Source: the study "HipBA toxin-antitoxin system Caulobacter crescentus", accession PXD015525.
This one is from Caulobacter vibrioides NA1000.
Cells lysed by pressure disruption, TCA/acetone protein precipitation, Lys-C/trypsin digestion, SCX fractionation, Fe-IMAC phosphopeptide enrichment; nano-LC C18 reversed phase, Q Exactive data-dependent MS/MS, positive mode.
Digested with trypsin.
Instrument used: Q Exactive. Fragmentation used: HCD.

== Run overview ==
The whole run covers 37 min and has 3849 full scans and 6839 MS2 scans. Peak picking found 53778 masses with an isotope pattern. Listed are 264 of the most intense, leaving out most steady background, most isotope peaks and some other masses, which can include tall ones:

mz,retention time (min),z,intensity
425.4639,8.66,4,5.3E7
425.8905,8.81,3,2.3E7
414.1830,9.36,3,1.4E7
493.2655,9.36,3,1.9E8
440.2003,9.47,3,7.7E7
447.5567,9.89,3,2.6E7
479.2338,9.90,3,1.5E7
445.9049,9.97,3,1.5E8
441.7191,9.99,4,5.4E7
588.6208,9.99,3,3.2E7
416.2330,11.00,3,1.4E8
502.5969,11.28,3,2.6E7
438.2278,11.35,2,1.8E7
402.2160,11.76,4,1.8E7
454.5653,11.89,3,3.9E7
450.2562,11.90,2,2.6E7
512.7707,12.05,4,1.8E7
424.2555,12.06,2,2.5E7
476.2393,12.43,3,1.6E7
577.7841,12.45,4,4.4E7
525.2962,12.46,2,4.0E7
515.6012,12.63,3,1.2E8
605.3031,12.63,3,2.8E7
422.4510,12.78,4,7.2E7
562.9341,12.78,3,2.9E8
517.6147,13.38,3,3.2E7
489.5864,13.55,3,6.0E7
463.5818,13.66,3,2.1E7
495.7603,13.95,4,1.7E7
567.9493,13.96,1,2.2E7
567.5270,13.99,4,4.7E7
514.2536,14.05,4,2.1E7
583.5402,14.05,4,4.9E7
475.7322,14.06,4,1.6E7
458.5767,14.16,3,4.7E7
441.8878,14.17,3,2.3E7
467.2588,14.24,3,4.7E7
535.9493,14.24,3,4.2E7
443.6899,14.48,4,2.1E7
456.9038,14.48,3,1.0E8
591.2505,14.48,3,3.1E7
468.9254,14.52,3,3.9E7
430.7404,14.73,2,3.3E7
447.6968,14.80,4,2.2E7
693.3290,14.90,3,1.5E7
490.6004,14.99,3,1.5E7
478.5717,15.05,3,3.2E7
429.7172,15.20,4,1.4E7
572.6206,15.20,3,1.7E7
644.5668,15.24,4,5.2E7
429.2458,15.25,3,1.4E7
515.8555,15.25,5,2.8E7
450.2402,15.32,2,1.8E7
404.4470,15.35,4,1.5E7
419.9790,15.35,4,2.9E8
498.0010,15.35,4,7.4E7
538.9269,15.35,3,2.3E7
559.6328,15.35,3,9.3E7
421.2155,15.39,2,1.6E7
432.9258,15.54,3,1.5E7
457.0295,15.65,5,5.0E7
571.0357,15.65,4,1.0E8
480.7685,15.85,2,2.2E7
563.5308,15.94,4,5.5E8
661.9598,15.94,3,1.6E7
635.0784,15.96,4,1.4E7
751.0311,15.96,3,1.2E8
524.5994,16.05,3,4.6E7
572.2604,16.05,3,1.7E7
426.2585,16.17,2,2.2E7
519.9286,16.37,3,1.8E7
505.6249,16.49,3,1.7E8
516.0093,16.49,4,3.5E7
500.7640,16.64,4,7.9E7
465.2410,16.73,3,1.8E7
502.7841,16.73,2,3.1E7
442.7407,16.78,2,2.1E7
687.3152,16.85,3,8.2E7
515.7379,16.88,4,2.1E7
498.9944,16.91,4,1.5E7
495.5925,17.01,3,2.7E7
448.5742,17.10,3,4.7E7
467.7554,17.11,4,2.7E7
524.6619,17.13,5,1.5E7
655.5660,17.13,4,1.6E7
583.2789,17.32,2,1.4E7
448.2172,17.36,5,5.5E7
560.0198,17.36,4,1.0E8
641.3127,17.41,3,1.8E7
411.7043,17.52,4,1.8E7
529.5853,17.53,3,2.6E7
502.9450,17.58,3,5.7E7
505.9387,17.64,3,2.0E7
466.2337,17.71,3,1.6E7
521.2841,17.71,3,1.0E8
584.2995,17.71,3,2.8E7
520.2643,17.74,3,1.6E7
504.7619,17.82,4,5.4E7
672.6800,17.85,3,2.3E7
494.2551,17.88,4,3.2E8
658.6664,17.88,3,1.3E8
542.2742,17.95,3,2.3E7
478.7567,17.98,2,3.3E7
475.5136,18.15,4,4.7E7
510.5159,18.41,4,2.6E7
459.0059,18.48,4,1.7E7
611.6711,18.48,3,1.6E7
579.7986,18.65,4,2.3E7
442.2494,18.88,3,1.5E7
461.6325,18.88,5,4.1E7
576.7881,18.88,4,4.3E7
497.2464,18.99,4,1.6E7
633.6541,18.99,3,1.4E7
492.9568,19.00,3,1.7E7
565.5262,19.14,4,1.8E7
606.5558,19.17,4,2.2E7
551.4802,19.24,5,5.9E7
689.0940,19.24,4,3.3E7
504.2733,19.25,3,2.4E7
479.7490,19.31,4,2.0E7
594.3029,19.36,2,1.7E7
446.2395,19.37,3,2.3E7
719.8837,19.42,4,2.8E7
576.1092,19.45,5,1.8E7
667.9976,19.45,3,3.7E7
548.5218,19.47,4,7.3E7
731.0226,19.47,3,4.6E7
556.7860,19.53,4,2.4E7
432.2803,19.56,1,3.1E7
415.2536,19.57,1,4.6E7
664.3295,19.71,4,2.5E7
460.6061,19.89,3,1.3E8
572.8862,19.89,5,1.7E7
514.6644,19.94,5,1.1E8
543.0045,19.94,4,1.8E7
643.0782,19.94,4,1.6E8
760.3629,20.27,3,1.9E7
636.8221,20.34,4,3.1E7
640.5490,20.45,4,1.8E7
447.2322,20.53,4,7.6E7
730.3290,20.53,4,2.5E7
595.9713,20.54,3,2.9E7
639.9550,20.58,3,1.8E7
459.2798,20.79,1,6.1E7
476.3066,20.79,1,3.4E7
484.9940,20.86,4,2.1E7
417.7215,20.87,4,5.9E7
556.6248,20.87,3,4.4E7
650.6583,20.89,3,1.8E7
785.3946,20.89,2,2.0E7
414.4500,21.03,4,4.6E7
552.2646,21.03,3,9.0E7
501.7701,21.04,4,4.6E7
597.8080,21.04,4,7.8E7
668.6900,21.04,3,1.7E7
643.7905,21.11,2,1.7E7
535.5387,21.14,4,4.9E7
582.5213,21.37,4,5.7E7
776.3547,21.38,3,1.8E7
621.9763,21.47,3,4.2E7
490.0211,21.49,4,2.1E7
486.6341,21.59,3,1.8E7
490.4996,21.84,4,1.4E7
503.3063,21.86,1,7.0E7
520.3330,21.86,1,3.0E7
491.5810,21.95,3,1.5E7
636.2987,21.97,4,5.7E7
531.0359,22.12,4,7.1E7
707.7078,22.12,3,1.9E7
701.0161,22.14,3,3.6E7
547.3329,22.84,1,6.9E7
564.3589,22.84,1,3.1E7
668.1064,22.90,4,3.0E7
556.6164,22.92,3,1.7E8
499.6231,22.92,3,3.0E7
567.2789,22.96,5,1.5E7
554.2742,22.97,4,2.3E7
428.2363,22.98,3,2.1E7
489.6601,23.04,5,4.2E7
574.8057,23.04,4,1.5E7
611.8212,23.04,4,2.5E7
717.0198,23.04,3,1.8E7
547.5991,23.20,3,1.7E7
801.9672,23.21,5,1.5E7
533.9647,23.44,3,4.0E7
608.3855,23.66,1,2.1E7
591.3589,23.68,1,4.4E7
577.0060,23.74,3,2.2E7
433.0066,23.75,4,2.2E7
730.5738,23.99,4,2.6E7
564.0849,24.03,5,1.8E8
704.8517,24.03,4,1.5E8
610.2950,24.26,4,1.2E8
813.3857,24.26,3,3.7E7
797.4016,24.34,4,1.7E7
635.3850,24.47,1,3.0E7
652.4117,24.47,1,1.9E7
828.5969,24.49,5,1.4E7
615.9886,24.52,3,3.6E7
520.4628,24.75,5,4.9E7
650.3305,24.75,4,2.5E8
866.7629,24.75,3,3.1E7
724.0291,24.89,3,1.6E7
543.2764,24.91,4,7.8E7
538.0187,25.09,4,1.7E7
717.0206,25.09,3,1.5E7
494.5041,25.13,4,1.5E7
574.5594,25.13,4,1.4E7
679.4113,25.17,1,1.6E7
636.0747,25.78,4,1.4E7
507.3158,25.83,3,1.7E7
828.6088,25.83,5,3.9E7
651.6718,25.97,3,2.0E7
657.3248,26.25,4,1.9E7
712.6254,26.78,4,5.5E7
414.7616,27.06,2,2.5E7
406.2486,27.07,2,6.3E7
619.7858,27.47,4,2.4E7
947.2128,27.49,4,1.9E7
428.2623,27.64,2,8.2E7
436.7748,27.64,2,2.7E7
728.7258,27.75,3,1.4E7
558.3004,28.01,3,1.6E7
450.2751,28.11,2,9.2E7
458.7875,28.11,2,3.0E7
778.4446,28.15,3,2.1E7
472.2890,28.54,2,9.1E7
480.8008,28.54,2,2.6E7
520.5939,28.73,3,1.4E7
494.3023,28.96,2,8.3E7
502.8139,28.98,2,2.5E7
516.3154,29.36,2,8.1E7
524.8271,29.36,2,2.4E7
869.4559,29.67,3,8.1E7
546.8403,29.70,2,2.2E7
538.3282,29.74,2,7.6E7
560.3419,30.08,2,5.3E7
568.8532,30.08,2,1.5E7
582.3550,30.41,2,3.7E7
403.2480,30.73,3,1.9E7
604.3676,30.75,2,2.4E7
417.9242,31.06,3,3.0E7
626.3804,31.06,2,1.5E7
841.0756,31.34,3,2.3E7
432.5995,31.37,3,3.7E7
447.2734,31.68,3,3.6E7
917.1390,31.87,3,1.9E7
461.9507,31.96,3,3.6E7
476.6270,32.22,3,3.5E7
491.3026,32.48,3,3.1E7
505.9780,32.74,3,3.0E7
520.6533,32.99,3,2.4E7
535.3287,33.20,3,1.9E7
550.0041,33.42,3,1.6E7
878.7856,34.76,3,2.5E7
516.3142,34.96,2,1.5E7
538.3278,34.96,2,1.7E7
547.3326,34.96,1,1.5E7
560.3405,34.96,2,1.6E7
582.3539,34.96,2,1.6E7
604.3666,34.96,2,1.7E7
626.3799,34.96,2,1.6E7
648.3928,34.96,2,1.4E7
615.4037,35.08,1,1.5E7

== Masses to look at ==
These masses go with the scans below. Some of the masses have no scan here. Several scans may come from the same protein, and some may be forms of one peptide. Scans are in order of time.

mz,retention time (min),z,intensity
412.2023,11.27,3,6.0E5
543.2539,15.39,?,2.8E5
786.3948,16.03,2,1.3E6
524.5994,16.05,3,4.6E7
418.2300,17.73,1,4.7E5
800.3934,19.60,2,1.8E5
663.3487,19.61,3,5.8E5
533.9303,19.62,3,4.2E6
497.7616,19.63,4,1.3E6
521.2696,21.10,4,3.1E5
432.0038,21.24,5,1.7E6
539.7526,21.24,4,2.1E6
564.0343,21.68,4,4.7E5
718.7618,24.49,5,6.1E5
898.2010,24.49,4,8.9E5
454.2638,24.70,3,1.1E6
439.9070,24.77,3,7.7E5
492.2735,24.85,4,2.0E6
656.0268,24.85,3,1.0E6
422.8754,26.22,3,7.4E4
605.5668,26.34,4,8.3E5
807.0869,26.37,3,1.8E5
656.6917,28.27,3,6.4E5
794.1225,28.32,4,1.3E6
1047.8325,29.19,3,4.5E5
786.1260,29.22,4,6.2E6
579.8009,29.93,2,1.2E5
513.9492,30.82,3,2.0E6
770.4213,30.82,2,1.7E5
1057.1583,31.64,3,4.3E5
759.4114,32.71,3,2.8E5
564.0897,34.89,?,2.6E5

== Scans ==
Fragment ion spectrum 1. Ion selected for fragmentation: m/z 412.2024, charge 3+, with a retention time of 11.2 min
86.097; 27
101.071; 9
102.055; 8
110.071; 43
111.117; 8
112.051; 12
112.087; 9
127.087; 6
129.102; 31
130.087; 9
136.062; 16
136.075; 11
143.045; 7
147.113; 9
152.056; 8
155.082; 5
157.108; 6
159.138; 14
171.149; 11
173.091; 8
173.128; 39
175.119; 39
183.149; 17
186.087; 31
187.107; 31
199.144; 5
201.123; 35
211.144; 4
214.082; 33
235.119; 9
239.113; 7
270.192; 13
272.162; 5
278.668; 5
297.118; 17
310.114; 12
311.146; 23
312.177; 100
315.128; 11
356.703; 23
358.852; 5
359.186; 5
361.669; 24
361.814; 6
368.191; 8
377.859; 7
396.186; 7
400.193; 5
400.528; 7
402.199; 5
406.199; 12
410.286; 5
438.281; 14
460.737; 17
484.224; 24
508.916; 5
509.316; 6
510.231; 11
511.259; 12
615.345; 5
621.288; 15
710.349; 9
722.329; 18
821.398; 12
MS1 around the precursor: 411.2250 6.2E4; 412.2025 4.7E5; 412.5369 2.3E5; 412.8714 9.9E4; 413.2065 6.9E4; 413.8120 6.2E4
Putative IDs:
* (fo)-GGATVVTHGDHR: good
Source protein: 3-phosphoshikimate 1-carboxyvinyltransferase (aroA, B8H6A8)
Ion assignments:
  175.119 y_1
  312.177 y_2
  484.224 y_4
  621.288 y_5
  311.146 y_5^2+
  722.329 y_6
  361.669 y_6^2+
  821.398 y_7
  460.737 y_8^2+
  511.259 y_9^2+
  143.045 b_2
  214.082 b_3
  315.128 b_4
  157.108 y_1-H2O
  402.199 y_7-H2O^2+
  297.118 b_4-H2O
  396.186 b_5-H2O
  186.087 a_3
  406.199 parent-H2O^3+
  155.082 internal-AT-H2O
  171.149 internal-VV-CO
  173.091 internal-AT
  173.128 internal-TV-CO
  199.144 internal-VV
  201.123 internal-TV
  239.113 internal-TH
  272.162 internal-ATV
  310.114 internal-HGD
  110.071 imm H
  112.087 imm R-NH3

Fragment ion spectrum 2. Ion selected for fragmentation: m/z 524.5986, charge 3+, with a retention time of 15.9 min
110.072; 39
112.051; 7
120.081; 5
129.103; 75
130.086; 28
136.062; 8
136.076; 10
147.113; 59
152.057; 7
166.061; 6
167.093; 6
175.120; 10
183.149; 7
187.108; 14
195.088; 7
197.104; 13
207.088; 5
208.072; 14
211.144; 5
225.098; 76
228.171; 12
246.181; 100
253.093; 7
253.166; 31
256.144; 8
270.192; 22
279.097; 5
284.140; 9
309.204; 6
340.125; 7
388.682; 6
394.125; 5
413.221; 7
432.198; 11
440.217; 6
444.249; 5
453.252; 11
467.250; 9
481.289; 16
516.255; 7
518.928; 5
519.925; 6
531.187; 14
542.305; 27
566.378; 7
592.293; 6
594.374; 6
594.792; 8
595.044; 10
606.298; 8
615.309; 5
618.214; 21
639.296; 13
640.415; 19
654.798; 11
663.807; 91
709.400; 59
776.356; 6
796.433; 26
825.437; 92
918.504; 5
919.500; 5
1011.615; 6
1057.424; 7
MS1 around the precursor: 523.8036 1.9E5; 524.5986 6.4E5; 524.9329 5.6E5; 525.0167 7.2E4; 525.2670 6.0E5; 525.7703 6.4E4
Putative IDs:
* LRPNIDSHDYDVK: firm
Source protein: Translation initiation factor IF-3 (infC, B8H312)
Ion assignments:
  147.113 y_1
  246.181 y_2
  639.296 y_5
  776.356 y_6
  388.682 y_6^2+
  432.198 y_7^2+
  270.192 b_2
  481.289 b_4
  594.374 b_5
  709.400 b_6
  796.433 b_7
  467.250 b_8^2+
  606.298 b_10^2+
  663.807 b_11^2+
  129.103 y_1-H2O
  130.086 y_1-NH3
  228.171 y_2-H2O
  253.166 b_2-NH3
  175.120 b_3-H2O^2+
  516.255 b_9-NH3^2+
  654.798 b_11-H2O^2+
  566.378 a_5
  518.928 parent-NH3^3+
  197.104 internal-SH-CO
  207.088 internal-SH-H2O
  225.098 internal-SH
  253.093 internal-HD
  279.097 internal-DY
  340.125 internal-DSH
  394.125 internal-DYD
  440.217 internal-PNID
  531.187 internal-HDYD
  110.072 imm H
  136.076 imm Y

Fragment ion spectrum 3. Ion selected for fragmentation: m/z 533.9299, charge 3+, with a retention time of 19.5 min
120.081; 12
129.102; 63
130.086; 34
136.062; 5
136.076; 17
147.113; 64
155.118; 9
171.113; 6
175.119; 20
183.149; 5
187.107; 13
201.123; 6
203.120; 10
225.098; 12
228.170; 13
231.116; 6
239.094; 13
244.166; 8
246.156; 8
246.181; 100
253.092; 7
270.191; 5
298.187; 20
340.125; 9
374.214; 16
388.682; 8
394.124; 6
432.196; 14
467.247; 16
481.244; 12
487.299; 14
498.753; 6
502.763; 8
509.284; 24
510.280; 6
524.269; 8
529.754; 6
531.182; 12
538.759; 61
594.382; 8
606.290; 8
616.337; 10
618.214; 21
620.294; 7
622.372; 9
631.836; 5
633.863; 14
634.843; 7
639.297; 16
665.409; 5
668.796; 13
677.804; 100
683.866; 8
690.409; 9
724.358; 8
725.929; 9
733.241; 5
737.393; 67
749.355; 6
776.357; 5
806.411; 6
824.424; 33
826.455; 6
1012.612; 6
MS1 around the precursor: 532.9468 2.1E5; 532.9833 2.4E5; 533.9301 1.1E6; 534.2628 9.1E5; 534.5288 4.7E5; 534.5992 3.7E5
Relative to scan 2, the neutral mass is about 27.99 Da heavier. The peaks in common include scan 2's y_1, y_2, y_5, y_6, y_6^2+ and y_7^2+. Shifted by that mass: scan 2's b_2 to 298.187, b_4 to 509.284, b_5 to 622.372, b_6 to 737.393, b_7 to 824.424.
Putative IDs:
* (fo)-LRPNIDSHDYDVK: good
Source protein: Translation initiation factor IF-3 (infC, B8H312)
Ion assignments:
  147.113 y_1
  246.181 y_2
  524.269 y_4
  639.297 y_5
  776.357 y_6
  388.682 y_6^2+
  432.196 y_7^2+
  298.187 b_2
  509.284 b_4
  622.372 b_5
  737.393 b_6
  824.424 b_7
  481.244 b_8^2+
  538.759 b_9^2+
  620.294 b_10^2+
  677.804 b_11^2+
  129.102 y_1-H2O
  130.086 y_1-NH3
  228.170 y_2-H2O
  806.411 b_7-H2O
  529.754 b_9-H2O^2+
  668.796 b_11-H2O^2+
  270.191 a_2
  225.098 internal-SH
  253.092 internal-HD
  340.125 internal-DSH
  394.124 internal-DYD
  531.182 internal-HDYD
  136.076 imm Y

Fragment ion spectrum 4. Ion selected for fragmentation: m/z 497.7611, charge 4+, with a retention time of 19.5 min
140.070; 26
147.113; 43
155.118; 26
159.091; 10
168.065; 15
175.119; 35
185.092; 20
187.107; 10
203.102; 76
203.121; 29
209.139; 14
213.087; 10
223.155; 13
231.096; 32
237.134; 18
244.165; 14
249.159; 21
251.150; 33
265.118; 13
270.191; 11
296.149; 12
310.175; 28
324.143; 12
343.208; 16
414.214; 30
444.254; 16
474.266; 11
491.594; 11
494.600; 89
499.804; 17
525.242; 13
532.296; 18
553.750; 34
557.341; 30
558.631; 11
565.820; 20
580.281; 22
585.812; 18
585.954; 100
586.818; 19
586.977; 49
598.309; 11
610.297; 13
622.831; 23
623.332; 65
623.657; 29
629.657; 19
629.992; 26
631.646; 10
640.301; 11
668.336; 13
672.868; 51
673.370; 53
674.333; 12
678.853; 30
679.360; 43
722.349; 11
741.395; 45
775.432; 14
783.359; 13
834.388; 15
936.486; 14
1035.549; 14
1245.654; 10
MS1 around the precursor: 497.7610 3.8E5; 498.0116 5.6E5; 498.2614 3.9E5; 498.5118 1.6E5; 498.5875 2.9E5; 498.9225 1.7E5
Putative IDs:
* TEYLHVDAAGRPLSPAYK: firm
Source protein: Glucoamylase (CCNA_02365, A0A0H3C8W2)
Ion assignments:
  147.113 y_1
  310.175 y_2
  775.432 y_7
  565.820 y_11^2+
  1245.654 y_12
  623.332 y_12^2+
  672.868 y_13^2+
  741.395 y_14^2+
  494.600 y_14^3+
  532.296 y_15^3+
  629.657 y_17^3+
  231.096 b_2
  213.087 b_2-H2O
  203.102 a_2
  414.214 internal-YLH
  629.992 y_17^3+ iso1
  673.370 y_13^2+ iso1

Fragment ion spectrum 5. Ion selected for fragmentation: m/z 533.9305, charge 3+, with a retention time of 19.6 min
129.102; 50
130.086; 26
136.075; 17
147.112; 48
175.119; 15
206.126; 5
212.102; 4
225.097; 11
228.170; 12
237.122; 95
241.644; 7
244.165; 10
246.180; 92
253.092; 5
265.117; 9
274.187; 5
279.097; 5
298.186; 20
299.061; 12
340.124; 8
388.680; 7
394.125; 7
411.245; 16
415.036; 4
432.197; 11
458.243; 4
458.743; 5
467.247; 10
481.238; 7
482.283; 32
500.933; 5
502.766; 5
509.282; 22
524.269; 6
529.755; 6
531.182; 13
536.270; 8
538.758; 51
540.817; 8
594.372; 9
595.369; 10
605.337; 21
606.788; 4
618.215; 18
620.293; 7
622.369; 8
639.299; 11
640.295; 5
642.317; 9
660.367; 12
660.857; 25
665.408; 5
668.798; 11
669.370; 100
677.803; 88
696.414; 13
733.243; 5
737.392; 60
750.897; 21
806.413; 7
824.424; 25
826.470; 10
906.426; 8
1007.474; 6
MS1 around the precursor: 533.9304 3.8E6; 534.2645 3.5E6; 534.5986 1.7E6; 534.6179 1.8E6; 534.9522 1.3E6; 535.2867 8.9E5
The same precursor as scan 3 and at about the same time. Recurring here: that scan's b_10^2+, b_11^2+, y_1, y_2, y_4, y_5, y_6^2+ and y_7^2+.
Putative IDs:
* (fo)-LRPNIDSHDYDVK: good
Source protein: Translation initiation factor IF-3 (infC, B8H312)
Ion assignments:
  147.112 y_1
  246.180 y_2
  524.269 y_4
  639.299 y_5
  388.680 y_6^2+
  432.197 y_7^2+
  298.186 b_2
  509.282 b_4
  622.369 b_5
  737.392 b_6
  824.424 b_7
  538.758 b_9^2+
  620.293 b_10^2+
  677.803 b_11^2+
  129.102 y_1-H2O
  130.086 y_1-NH3
  228.170 y_2-H2O
  605.337 b_5-NH3
  806.413 b_7-H2O
  529.755 b_9-H2O^2+
  668.798 b_11-H2O^2+
  594.372 a_5
  212.102 internal-PN
  225.097 internal-SH
  253.092 internal-HD
  279.097 internal-DY
  340.124 internal-DSH
  394.125 internal-DYD
  531.182 internal-HDYD
  136.075 imm Y

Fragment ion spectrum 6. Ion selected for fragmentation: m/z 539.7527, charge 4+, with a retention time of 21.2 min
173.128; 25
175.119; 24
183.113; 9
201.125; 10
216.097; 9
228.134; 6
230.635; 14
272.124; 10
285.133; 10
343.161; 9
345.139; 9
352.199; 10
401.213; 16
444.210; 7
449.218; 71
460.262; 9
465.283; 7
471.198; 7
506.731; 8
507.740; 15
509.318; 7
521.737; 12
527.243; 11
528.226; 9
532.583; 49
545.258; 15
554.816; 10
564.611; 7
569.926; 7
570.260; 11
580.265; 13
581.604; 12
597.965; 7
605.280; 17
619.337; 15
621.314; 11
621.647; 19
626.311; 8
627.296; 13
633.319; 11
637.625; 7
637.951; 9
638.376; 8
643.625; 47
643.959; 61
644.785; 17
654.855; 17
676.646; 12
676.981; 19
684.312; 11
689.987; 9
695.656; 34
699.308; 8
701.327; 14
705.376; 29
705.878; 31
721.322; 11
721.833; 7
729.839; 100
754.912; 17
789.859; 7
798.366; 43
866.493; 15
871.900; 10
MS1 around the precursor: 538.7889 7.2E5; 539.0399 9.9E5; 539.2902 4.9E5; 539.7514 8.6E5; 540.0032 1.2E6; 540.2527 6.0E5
Putative IDs:
* AGVDAFHGLEFDGGAHDRER: firm
Source protein: DUF2336 domain-containing protein (CCNA_02408, A0A0H3CC06)
Ion assignments:
  175.119 y_1
  460.262 y_3
  230.635 y_3^2+
  449.218 y_8^2+
  506.731 y_9^2+
  580.265 y_10^2+
  644.785 y_11^2+
  701.327 y_12^2+
  729.839 y_13^2+
  798.366 y_14^2+
  532.583 y_14^3+
  871.900 y_15^2+
  581.604 y_15^3+
  605.280 y_16^3+
  643.625 y_17^3+
  676.646 y_18^3+
  507.740 y_18^4+
  695.656 y_19^3+
  228.134 b_3
  343.161 b_4
  721.322 y_13-NH3^2+
  789.859 y_14-NH3^2+
  272.124 internal-GVD
  285.133 internal-FH
  471.198 internal-DAFH
  643.959 y_17^3+ iso1
  676.981 y_18^3+ iso1

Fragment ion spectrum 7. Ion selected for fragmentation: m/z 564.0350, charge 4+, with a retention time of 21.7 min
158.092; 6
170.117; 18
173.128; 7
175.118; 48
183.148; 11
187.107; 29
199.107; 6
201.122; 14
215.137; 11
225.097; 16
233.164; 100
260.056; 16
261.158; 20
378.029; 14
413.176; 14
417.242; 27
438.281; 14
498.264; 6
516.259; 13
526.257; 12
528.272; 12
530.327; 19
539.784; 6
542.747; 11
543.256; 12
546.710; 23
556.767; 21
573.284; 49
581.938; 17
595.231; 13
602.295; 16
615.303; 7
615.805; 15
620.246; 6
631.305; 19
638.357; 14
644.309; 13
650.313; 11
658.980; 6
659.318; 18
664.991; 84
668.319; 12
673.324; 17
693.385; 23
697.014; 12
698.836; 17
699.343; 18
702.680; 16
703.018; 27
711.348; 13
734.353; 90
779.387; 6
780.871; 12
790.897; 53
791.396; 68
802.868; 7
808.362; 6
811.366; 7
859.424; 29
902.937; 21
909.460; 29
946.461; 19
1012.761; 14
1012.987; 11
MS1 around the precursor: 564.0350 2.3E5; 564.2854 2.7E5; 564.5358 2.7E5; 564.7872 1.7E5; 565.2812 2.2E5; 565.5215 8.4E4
Putative IDs:
* FLTSSHIASREDSEYLLER: firm
Source protein: DUF2336 domain-containing protein (CCNA_02408, A0A0H3CC06)
Ion assignments:
  175.118 y_1
  417.242 y_3
  530.327 y_4
  693.385 y_5
  909.460 y_7
  698.836 y_11^2+
  734.353 y_12^2+
  790.897 y_13^2+
  859.424 y_14^2+
  573.284 y_14^3+
  902.937 y_15^2+
  602.295 y_15^3+
  946.461 y_16^2+
  631.305 y_16^3+
  664.991 y_17^3+
  702.680 y_18^3+
  261.158 b_2
  673.324 b_6
  780.871 b_14^2+
  158.092 y_1-NH3
  233.164 a_2
  215.137 internal-LT
  225.097 internal-SH
  413.176 internal-TSSH
  699.343 y_11^2+ iso1
  703.018 y_18^3+ iso1
  791.396 y_13^2+ iso1

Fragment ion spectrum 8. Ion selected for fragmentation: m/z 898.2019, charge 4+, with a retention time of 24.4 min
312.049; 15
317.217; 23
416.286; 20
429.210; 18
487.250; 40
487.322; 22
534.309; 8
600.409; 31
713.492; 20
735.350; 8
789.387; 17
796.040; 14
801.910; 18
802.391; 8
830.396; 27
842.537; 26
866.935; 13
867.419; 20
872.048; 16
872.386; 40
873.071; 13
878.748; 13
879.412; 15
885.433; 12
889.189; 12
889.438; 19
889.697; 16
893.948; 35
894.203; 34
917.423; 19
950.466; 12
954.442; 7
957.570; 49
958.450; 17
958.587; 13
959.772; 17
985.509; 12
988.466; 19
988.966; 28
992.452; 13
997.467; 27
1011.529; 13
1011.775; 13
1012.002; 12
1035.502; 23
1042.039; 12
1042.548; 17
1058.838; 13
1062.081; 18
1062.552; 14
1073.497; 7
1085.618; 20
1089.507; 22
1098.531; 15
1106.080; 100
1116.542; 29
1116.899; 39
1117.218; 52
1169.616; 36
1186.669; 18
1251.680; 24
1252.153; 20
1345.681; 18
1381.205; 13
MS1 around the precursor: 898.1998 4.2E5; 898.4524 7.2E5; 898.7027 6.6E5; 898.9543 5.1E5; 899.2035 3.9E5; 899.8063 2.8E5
Putative IDs:
* NKGEQTTAAGMYSETHRLPETTTQDELLAVVAK: firm
Source protein: Bifunctional protein FolD (folD, B8H4A3)
Ion assignments:
  317.217 y_3
  416.286 y_4
  487.322 y_5
  600.409 y_6
  713.492 y_7
  842.537 y_8
  957.570 y_9
  1085.618 y_10
  1186.669 y_11
  1169.616 y_21^2+
  1116.542 y_31^3+
  429.210 b_4
  830.396 b_8
  958.450 b_10
  1089.507 b_11
  988.466 b_18^2+
  959.772 b_26^3+
  997.467 b_27^3+
  1058.838 b_29^3+
  534.309 y_10-H2O^2+
  893.948 parent-NH3^4+
  894.203 parent-NH3^4+ iso1
  988.966 b_18^2+ iso1

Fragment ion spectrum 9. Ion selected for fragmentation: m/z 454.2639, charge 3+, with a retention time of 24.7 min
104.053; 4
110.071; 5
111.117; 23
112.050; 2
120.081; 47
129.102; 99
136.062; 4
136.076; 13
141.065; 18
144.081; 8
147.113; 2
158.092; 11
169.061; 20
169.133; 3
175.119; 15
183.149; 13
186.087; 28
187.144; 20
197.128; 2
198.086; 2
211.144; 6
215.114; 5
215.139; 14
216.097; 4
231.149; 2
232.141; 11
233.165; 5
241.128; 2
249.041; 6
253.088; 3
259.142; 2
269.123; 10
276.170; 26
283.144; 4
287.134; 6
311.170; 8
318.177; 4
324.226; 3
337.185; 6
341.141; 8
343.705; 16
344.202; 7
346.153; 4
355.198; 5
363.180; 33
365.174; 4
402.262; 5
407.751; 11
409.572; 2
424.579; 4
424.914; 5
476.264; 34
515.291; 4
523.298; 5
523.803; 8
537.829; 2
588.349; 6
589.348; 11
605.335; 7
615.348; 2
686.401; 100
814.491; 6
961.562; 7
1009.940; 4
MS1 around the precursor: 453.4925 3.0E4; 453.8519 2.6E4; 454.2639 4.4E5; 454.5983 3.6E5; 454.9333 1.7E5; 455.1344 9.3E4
Putative IDs:
* ANTLFKPIIMGR: firm
Source protein: Dihydrofolate reductase (CCNA_02210, A0A0H3C9U0)
Ion assignments:
  175.119 y_1
  232.141 y_2
  363.180 y_3
  476.264 y_4
  589.348 y_5
  686.401 y_6
  343.705 y_6^2+
  814.491 y_7
  407.751 y_7^2+
  961.562 y_8
  537.829 y_9^2+
  588.349 y_10^2+
  186.087 b_2
  287.134 b_3
  215.114 y_2-NH3
  346.153 y_3-NH3
  169.061 b_2-NH3
  269.123 b_3-H2O
  158.092 a_2
  259.142 a_3
  183.149 internal-PI-CO
  187.144 internal-TL-CO
  197.128 internal-TL-H2O
  198.086 internal-NT-H2O
  211.144 internal-PI
  215.139 internal-TL
  216.097 internal-NT
  276.170 internal-FK
  324.226 internal-PII
  104.053 imm M
  120.081 imm F

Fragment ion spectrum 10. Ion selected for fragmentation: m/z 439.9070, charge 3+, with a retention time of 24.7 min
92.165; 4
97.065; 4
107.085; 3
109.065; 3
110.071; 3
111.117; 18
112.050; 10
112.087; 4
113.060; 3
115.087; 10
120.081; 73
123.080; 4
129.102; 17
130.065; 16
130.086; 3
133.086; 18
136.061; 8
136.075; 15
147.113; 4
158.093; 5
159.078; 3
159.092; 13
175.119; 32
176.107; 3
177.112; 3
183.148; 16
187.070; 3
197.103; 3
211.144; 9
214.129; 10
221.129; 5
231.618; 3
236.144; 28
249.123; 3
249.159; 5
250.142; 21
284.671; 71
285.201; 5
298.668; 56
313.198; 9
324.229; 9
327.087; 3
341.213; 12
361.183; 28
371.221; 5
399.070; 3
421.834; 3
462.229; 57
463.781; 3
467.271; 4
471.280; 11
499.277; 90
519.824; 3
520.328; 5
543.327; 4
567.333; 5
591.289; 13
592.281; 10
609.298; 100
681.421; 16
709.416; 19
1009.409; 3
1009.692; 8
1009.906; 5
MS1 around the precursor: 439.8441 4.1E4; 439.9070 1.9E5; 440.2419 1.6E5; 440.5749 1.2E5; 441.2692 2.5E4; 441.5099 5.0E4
Putative IDs:
* GRVWPIFTGER: firm
Source protein: Glucoamylase (CCNA_02365, A0A0H3C8W2)
Ion assignments:
  175.119 y_1
  361.183 y_3
  462.229 y_4
  231.618 y_4^2+
  609.298 y_5
  214.129 b_2
  313.198 b_3
  499.277 b_4
  250.142 b_4^2+
  298.668 b_5^2+
  709.416 b_6
  158.093 y_1-NH3
  591.289 y_5-H2O
  197.103 b_2-NH3
  285.201 a_3
  471.280 a_4
  681.421 a_6
  159.078 internal-TG
  183.148 internal-PI-CO
  187.070 internal-GE
  211.144 internal-PI
  221.129 internal-FT-CO
  249.123 internal-FT
  112.087 imm R-NH3
  120.081 imm F
  159.092 imm W

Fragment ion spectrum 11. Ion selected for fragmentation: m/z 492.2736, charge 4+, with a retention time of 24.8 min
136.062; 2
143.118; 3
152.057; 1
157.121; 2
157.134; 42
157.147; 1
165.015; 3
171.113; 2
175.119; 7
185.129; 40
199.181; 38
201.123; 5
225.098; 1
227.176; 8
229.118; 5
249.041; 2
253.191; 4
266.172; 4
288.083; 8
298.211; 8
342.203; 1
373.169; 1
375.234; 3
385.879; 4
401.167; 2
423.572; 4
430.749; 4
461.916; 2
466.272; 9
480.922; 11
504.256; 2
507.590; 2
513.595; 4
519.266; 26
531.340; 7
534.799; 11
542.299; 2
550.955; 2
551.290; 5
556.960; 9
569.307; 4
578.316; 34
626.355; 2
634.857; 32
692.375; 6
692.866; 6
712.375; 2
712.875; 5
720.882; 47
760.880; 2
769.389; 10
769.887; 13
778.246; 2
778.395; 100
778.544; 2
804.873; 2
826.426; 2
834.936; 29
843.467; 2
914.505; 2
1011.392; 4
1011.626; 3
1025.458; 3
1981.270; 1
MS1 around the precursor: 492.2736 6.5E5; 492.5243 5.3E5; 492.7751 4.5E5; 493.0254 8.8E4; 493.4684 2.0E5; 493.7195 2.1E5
Putative IDs:
* IALIDGDISHATLDRLSR: firm
Source protein: Flagellar assembly protein FliX (fliX, O32348)
Ion assignments:
  175.119 y_1
  375.234 y_3
  531.340 y_4
  266.172 y_4^2+
  430.749 y_7^2+
  466.272 y_8^2+
  534.799 y_9^2+
  578.316 y_10^2+
  385.879 y_10^3+
  634.857 y_11^2+
  423.572 y_11^3+
  692.375 y_12^2+
  461.916 y_12^3+
  720.882 y_13^2+
  480.922 y_13^3+
  778.395 y_14^2+
  519.266 y_14^3+
  834.936 y_15^2+
  556.960 y_15^3+
  185.129 b_2
  298.211 b_3
  843.467 y_7-NH3
  914.505 y_8-NH3
  569.307 y_10-H2O^2+
  712.375 y_13-NH3^2+
  769.389 y_14-H2O^2+
  769.887 y_14-NH3^2+
  826.426 y_15-NH3^2+
  157.134 a_2
  199.181 internal-LI-CO
  201.123 internal-IS
  225.098 internal-SH
  227.176 internal-LI
  229.118 internal-ID
  288.083 internal-DGD
  342.203 internal-LID
  373.169 internal-GDIS
  401.167 internal-IDGD

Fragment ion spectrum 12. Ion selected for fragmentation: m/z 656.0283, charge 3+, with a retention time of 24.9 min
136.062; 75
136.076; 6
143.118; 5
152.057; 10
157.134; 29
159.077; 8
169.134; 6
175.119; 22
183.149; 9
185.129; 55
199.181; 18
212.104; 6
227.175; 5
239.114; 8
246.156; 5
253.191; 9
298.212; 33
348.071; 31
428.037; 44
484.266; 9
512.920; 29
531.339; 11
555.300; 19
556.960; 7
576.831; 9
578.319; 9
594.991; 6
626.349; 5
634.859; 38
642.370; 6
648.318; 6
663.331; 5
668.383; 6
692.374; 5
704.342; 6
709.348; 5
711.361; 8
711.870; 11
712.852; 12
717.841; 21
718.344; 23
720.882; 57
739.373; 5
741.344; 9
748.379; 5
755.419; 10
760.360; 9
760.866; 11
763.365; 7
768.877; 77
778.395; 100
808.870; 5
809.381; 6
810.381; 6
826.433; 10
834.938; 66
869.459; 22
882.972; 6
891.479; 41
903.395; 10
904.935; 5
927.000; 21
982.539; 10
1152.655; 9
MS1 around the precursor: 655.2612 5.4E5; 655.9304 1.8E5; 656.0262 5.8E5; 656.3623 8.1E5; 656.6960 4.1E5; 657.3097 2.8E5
Same neutral mass as scan 11, in a different charge state and at about the same time. Shared peaks include that scan's y_4, y_10^2+, y_11^2+, y_12^2+, y_13^2+, y_14^2+, y_15^2+ and y_15^3+.
Putative IDs:
* IALIDGDISHATLDRLSR: firm
Source protein: Flagellar assembly protein FliX (fliX, O32348)
Ion assignments:
  175.119 y_1
  531.339 y_4
  578.319 y_10^2+
  634.859 y_11^2+
  692.374 y_12^2+
  720.882 y_13^2+
  778.395 y_14^2+
  834.938 y_15^2+
  556.960 y_15^3+
  891.479 y_16^2+
  927.000 y_17^2+
  185.129 b_2
  298.212 b_3
  626.349 y_11-NH3^2+
  711.870 y_13-H2O^2+
  882.972 y_16-NH3^2+
  157.134 a_2
  199.181 internal-LI-CO
  227.175 internal-LI

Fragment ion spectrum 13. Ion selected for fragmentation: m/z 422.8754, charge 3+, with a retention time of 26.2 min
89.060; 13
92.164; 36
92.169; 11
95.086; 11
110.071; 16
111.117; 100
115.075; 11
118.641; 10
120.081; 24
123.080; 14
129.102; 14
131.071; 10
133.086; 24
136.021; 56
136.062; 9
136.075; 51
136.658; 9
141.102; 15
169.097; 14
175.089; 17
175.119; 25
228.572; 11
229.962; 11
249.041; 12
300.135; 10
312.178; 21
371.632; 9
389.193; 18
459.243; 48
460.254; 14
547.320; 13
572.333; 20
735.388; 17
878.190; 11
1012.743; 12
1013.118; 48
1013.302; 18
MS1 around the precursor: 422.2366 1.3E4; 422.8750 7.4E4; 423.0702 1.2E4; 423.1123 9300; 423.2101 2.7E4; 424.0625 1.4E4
Putative IDs:
* TPAMMYLFHR: good
Source protein: Type IV secretion system protein virB4 (CCNA_02501, A0A0H3CAP0)
Ion assignments:
  175.119 y_1
  312.178 y_2
  459.243 y_3
  572.333 y_4
  735.388 y_5
  389.193 y_9^3+
  300.135 internal-PAM
  110.071 imm H
  120.081 imm F
  136.075 imm Y

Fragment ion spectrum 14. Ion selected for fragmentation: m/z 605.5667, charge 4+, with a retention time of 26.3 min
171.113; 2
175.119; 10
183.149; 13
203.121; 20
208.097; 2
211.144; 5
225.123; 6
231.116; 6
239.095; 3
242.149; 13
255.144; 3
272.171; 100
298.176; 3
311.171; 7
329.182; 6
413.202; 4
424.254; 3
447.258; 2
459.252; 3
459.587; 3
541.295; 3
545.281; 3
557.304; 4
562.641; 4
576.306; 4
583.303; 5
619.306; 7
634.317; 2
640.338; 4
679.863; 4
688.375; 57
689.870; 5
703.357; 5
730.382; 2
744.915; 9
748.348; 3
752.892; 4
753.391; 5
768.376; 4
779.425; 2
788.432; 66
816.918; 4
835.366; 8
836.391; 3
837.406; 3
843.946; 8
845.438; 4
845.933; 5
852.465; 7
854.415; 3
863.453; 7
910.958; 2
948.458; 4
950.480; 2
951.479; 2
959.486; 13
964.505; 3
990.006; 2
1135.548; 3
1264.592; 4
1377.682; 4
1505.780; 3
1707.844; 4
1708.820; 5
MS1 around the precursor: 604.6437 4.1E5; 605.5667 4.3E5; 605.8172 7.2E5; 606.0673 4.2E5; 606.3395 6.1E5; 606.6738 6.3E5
Putative IDs:
* VMPISDKLEGDRFFVQGIDPR: good
Source protein: Tellurium resistance protein terC (CCNA_03796, A0A0H3CD83)
Ion assignments:
  175.119 y_1
  272.171 y_2
  557.304 y_5
  768.376 y_13^2+
  990.006 y_17^2+
  730.382 y_19^3+
  231.116 b_2
  255.144 y_2-NH3
  753.391 b_7-H2O
  951.479 b_17-H2O^2+
  203.121 a_2
  298.176 internal-PIS
  413.202 internal-PISD
  541.295 internal-PISDK

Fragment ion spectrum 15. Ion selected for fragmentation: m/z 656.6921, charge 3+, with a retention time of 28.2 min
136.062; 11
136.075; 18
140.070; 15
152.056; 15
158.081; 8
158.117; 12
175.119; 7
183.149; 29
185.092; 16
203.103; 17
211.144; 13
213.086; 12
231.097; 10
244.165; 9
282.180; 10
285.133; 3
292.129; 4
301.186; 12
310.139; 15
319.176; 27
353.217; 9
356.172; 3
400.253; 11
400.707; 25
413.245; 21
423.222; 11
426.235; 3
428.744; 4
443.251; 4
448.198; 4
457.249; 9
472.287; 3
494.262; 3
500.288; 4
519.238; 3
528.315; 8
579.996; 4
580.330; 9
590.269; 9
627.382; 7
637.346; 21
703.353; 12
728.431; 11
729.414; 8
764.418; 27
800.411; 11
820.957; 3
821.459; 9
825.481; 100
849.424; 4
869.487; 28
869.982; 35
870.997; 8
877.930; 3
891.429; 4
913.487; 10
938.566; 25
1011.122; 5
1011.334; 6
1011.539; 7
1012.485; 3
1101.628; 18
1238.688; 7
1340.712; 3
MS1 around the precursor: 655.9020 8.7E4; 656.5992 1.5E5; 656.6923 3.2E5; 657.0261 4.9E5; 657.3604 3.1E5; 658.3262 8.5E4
Putative IDs:
* ETPLAAFHYLPTVQVGPK: firm
Source protein: Glucoamylase (CCNA_02365, A0A0H3C8W2)
Ion assignments:
  244.165 y_2
  301.186 y_3
  400.253 y_4
  528.315 y_5
  627.382 y_6
  728.431 y_7
  825.481 y_8
  413.245 y_8^2+
  938.566 y_9
  1101.628 y_10
  1238.688 y_11
  764.418 y_14^2+
  820.957 y_15^2+
  869.487 y_16^2+
  579.996 y_16^3+
  231.097 b_2
  213.086 b_2-H2O
  310.139 b_3-H2O
  423.222 b_4-H2O
  494.262 b_5-H2O
  849.424 b_8-H2O
  1012.485 b_9-H2O
  203.103 a_2
  183.149 internal-PL-CO
  211.144 internal-PL
  282.180 internal-PLA
  285.133 internal-FH
  353.217 internal-PLAA
  356.172 internal-AFH
  426.235 internal-PTVQ
  448.198 internal-FHY
  500.288 internal-PLAAF
  519.238 internal-AFHY
  637.346 internal-PLAAFH
  136.075 imm Y
  580.330 y_16^3+ iso1
  869.982 y_16^2+ iso1

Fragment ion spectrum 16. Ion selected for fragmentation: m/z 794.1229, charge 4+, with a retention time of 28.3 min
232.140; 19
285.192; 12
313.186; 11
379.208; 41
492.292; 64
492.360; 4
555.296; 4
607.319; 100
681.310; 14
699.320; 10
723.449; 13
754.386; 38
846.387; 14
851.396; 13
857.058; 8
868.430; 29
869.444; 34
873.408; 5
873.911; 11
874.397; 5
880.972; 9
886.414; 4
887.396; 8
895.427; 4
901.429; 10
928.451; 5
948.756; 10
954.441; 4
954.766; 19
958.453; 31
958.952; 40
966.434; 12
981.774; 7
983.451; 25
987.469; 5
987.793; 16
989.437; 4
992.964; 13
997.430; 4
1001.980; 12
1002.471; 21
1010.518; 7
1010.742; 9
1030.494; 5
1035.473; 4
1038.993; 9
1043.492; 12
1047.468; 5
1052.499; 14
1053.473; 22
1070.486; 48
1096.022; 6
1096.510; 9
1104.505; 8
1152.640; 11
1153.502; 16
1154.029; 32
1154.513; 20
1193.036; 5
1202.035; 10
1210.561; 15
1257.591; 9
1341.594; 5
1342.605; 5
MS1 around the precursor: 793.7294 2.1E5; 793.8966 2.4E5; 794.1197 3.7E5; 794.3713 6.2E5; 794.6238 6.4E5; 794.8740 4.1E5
Putative IDs:
* GGVVNAFDREPDRW(diox)LGNSTSDNFDLFGR: fair
Source protein: TonB-dependent outer membrane receptor ChvT (chvT, A0A0H3CCA6), if the peptide is right
Ion assignments:
  232.140 y_2
  379.208 y_3
  492.292 y_4
  607.319 y_5
  754.386 y_6
  868.430 y_7
  983.451 y_8
  1070.486 y_9
  958.952 y_16^2+
  954.441 y_24^3+
  987.469 y_25^3+
  313.186 b_4
  1257.591 b_12
  901.429 b_16^2+
  958.453 b_17^2+
  1001.980 b_18^2+
  1052.499 b_19^2+
  1096.022 b_20^2+
  1210.561 b_22^2+
  1341.594 b_24^2+
  851.396 y_7-NH3
  966.434 y_8-NH3
  1053.473 y_9-NH3
  1154.513 y_10-NH3
  992.964 b_18-H2O^2+
  1043.492 b_19-H2O^2+
  1202.035 b_22-NH3^2+
  285.192 a_4

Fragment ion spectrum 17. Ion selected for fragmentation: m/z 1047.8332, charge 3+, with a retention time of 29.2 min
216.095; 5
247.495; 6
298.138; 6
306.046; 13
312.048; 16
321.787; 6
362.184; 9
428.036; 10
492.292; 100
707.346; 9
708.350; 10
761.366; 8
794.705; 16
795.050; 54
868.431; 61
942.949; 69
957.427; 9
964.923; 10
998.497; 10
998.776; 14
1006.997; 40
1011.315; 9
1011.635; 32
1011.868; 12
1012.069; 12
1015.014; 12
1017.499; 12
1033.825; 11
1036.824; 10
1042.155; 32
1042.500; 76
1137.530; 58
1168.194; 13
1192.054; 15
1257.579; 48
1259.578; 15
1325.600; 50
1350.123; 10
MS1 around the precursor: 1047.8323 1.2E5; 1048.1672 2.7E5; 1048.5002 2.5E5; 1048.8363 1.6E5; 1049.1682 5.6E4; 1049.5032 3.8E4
Putative IDs:
* GGVVNAFDREPDRWLGNSTSDNFDLFGR: tentative
Source protein: TonB-dependent outer membrane receptor ChvT (chvT, A0A0H3CCA6), if the peptide is right
Ion assignments:
  492.292 y_4
  868.431 y_7
  942.949 y_16^2+
  1257.579 b_12
  707.346 b_13^2+
  1137.530 b_21^2+
  1325.600 b_24^2+
  362.184 y_3-NH3
  1259.578 b_23-NH3^2+
  1042.155 parent-NH3^3+

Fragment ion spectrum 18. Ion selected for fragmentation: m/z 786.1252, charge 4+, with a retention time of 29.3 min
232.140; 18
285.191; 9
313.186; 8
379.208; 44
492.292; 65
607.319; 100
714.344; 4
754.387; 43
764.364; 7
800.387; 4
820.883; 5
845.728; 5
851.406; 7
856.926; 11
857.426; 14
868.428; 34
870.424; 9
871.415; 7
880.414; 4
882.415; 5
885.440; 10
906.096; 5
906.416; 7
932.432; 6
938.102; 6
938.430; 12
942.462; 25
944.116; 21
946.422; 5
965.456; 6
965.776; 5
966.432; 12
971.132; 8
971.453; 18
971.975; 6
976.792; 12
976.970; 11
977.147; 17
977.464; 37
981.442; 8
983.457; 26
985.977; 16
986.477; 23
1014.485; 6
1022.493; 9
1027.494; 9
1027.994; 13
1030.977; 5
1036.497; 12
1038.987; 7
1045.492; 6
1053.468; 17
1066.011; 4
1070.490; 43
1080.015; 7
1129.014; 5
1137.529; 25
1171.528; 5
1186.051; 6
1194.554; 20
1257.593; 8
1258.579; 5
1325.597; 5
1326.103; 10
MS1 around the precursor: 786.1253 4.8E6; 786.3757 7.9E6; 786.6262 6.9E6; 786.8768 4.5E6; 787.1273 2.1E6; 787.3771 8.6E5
Putative IDs:
* GGVVNAFDREPDRWLGNSTSDNFDLFGR: firm
Source protein: TonB-dependent outer membrane receptor ChvT (chvT, A0A0H3CCA6)
Ion assignments:
  232.140 y_2
  379.208 y_3
  492.292 y_4
  607.319 y_5
  754.387 y_6
  868.428 y_7
  983.457 y_8
  1070.490 y_9
  1171.528 y_10
  1258.579 y_11
  976.792 y_25^3+
  313.186 b_4
  1257.593 b_12
  800.387 b_14^2+
  856.926 b_15^2+
  885.440 b_16^2+
  942.462 b_17^2+
  985.977 b_18^2+
  1036.497 b_19^2+
  1080.015 b_20^2+
  1137.529 b_21^2+
  1194.554 b_22^2+
  845.728 b_23^3+
  1325.597 b_24^2+
  851.406 y_7-NH3
  966.432 y_8-NH3
  1053.468 y_9-NH3
  1027.494 b_10-H2O
  976.970 b_18-H2O^2+
  977.464 b_18-NH3^2+
  1027.994 b_19-NH3^2+
  1129.014 b_21-NH3^2+
  285.191 a_4
  857.426 b_15^2+ iso1
  986.477 b_18^2+ iso1
  1326.103 b_24^2+ iso1

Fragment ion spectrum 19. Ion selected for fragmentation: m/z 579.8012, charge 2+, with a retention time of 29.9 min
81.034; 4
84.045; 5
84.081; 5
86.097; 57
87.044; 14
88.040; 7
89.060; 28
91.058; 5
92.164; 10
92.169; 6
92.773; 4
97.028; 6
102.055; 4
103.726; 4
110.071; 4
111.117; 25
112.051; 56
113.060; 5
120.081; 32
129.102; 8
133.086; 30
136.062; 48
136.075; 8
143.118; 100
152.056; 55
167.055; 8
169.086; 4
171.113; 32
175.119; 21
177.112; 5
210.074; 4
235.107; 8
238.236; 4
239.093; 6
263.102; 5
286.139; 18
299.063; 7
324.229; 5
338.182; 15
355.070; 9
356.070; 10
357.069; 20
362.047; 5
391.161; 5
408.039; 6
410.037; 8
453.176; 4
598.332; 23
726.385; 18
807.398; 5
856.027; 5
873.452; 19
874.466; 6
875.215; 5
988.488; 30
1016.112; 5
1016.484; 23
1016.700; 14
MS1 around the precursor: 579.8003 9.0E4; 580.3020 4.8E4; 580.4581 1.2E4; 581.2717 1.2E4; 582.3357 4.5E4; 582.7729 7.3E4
Putative IDs:
* GIDFQFLYR: firm
Source protein: TonB-dependent outer membrane receptor ChvT (chvT, A0A0H3CCA6)
Ion assignments:
  175.119 y_1
  338.182 y_2
  598.332 y_4
  726.385 y_5
  873.452 y_6
  988.488 y_7
  171.113 b_2
  286.139 b_3
  143.118 a_2
  235.107 internal-DF-CO
  263.102 internal-DF
  391.161 internal-DFQ
  84.045 imm Q-NH3
  86.097 imm L/I
  88.040 imm D
  120.081 imm F
  136.075 imm Y

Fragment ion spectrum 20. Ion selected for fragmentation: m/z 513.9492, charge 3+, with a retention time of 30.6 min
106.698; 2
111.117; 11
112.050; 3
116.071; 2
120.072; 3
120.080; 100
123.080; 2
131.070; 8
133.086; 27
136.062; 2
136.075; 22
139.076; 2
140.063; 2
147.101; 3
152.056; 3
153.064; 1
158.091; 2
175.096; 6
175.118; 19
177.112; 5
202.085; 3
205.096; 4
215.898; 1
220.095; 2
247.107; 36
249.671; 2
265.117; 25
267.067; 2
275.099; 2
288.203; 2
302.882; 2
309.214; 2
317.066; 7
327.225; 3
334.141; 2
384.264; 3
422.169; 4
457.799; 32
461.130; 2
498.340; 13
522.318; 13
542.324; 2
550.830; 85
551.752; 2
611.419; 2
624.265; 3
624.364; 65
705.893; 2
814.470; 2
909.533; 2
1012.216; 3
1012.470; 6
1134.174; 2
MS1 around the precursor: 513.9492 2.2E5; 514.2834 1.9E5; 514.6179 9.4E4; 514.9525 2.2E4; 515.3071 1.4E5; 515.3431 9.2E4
Putative IDs:
* EYFGEFRLPLLR: firm
Source protein: TonB-dependent outer membrane receptor ChvT (chvT, A0A0H3CCA6)
Ion assignments:
  175.118 y_1
  288.203 y_2
  498.340 y_4
  249.671 y_4^2+
  611.419 y_5
  384.264 y_6^2+
  457.799 y_7^2+
  522.318 y_8^2+
  550.830 y_9^2+
  624.364 y_10^2+
  705.893 y_11^2+
  158.091 y_1-NH3
  275.099 b_2-H2O
  422.169 b_3-H2O
  265.117 a_2
  205.096 internal-FG
  334.141 internal-FGE
  120.080 imm F
  136.075 imm Y

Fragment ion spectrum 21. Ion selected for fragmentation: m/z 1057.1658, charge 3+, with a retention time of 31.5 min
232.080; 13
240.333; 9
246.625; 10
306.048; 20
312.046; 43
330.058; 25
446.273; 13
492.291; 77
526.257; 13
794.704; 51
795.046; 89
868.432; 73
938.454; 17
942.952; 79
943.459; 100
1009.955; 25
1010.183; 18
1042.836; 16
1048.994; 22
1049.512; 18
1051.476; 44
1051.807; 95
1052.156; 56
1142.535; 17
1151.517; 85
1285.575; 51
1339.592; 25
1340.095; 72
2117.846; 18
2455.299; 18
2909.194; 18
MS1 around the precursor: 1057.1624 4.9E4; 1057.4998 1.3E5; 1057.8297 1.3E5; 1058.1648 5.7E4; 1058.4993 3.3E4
Putative IDs: unknown

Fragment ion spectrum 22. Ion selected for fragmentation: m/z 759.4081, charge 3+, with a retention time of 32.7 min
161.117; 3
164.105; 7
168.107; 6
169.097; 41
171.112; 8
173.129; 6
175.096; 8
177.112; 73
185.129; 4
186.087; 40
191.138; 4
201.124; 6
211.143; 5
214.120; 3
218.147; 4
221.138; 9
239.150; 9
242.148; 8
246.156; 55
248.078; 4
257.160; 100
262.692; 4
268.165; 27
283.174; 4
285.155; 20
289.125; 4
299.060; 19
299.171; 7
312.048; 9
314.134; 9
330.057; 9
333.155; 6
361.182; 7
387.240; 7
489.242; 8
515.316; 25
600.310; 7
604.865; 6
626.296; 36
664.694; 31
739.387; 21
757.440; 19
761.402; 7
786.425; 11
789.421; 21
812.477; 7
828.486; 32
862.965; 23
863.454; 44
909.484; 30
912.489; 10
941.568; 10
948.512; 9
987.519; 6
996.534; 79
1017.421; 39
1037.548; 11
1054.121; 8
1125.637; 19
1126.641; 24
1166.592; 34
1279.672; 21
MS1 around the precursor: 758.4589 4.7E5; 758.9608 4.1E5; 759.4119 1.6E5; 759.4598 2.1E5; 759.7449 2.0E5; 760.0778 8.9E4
Putative IDs:
* AGGVPAVFGQLIEQGLIHQDAR: firm
Source protein: Dihydroxy-acid dehydratase (CA606_06105, A0A290MWG7)
Ion assignments:
  246.156 y_2
  361.182 y_3
  489.242 y_4
  626.296 y_5
  739.387 y_6
  909.484 y_8
  1037.548 y_9
  1166.592 y_10
  1279.672 y_11
  789.421 y_14^2+
  912.489 y_16^2+
  996.534 y_18^2+
  186.087 b_3
  285.155 b_4
  257.160 a_4
  214.120 internal-GGV
  268.165 internal-VPA
  299.171 internal-GQL
  333.155 internal-FGQ
  600.310 internal-PAVFGQ
Probable second peptide in the scan: VAALGFRPVVDPLLAIEPSLAK (3+, m/z 759.45): b_2 171.112, y_2 218.147, b_3 242.148, y_5 515.316, y_7 757.440, b_8 812.477, y_8 828.486, y_9 941.568, b_11 1125.637

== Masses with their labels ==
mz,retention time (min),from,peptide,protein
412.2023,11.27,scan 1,(fo)-GGATVVTHGDHR,aroA
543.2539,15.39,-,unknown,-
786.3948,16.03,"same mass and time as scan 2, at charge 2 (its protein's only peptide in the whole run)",LRPNIDSHDYDVK,infC (rests on one peptide)
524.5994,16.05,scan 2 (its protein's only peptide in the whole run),LRPNIDSHDYDVK,infC (rests on one peptide)
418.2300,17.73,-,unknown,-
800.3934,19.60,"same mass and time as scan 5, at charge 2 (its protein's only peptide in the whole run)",(fo)-LRPNIDSHDYDVK,infC (rests on one peptide)
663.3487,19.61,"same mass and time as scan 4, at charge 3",TEYLHVDAAGRPLSPAYK,Glucoamylase (A0A0H3C8W2)
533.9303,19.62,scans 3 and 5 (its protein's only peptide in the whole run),(fo)-LRPNIDSHDYDVK,infC (rests on one peptide)
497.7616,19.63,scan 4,TEYLHVDAAGRPLSPAYK,Glucoamylase (A0A0H3C8W2)
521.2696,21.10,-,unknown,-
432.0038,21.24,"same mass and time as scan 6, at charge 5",AGVDAFHGLEFDGGAHDRER,DUF2336 domain-containing protein (A0A0H3CC06)
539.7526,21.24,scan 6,AGVDAFHGLEFDGGAHDRER,DUF2336 domain-containing protein (A0A0H3CC06)
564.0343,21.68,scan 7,FLTSSHIASREDSEYLLER,DUF2336 domain-containing protein (A0A0H3CC06)
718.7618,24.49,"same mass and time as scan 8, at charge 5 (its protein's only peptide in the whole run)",NKGEQTTAAGMYSETHRLPETTTQDELLAVVAK,folD (rests on one peptide)
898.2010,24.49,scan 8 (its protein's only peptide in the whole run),NKGEQTTAAGMYSETHRLPETTTQDELLAVVAK,folD (rests on one peptide)
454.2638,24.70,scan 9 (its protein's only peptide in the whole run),ANTLFKPIIMGR,Dihydrofolate reductase (A0A0H3C9U0) (rests on one peptide)
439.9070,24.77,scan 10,GRVWPIFTGER,Glucoamylase (A0A0H3C8W2)
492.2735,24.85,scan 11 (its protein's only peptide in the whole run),IALIDGDISHATLDRLSR,fliX (rests on one peptide)
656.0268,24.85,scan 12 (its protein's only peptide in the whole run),IALIDGDISHATLDRLSR,fliX (rests on one peptide)
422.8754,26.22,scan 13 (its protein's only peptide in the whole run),TPAMMYLFHR,Type IV secretion system protein virB4 (A0A0H3CAP0) (rests on one peptide)
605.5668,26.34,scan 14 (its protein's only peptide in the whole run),VMPISDKLEGDRFFVQGIDPR,Tellurium resistance protein terC (A0A0H3CD83) (rests on one peptide)
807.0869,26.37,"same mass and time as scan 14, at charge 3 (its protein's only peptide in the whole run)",VMPISDKLEGDRFFVQGIDPR,Tellurium resistance protein terC (A0A0H3CD83) (rests on one peptide)
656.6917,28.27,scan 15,ETPLAAFHYLPTVQVGPK,Glucoamylase (A0A0H3C8W2)
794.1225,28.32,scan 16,GGVVNAFDREPDRW(diox)LGNSTSDNFDLFGR (uncertain),"chvT, if the peptide is right"
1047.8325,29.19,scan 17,GGVVNAFDREPDRWLGNSTSDNFDLFGR (uncertain),"chvT, if the peptide is right"
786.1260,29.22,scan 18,GGVVNAFDREPDRWLGNSTSDNFDLFGR,chvT
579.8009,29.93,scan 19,GIDFQFLYR,chvT
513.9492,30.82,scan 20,EYFGEFRLPLLR,chvT
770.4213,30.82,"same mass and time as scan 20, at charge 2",EYFGEFRLPLLR,chvT
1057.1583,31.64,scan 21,unknown,-
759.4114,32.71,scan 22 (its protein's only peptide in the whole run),AGGVPAVFGQLIEQGLIHQDAR,Dihydroxy-acid dehydratase (A0A290MWG7) (rests on one peptide)
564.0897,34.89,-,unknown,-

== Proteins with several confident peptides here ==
- Scans 4, 10 and 15: 3 peptides of Glucoamylase (CCNA_02365, A0A0H3C8W2). These scans cover residues 105-122, 373-390 and 661-671 of its 771 residues.
- Scans 6 and 7: 2 peptides of DUF2336 domain-containing protein (CCNA_02408, A0A0H3CC06). These scans cover residues 318-337 and 346-364 of its 377 residues.
- Scans 18, 19 and 20: 3 peptides of TonB-dependent outer membrane receptor ChvT (chvT, A0A0H3CCA6). These scans cover residues 694-705, 922-930 and 1056-1083 of its 1093 residues. Scans 16 and 17 may belong here too.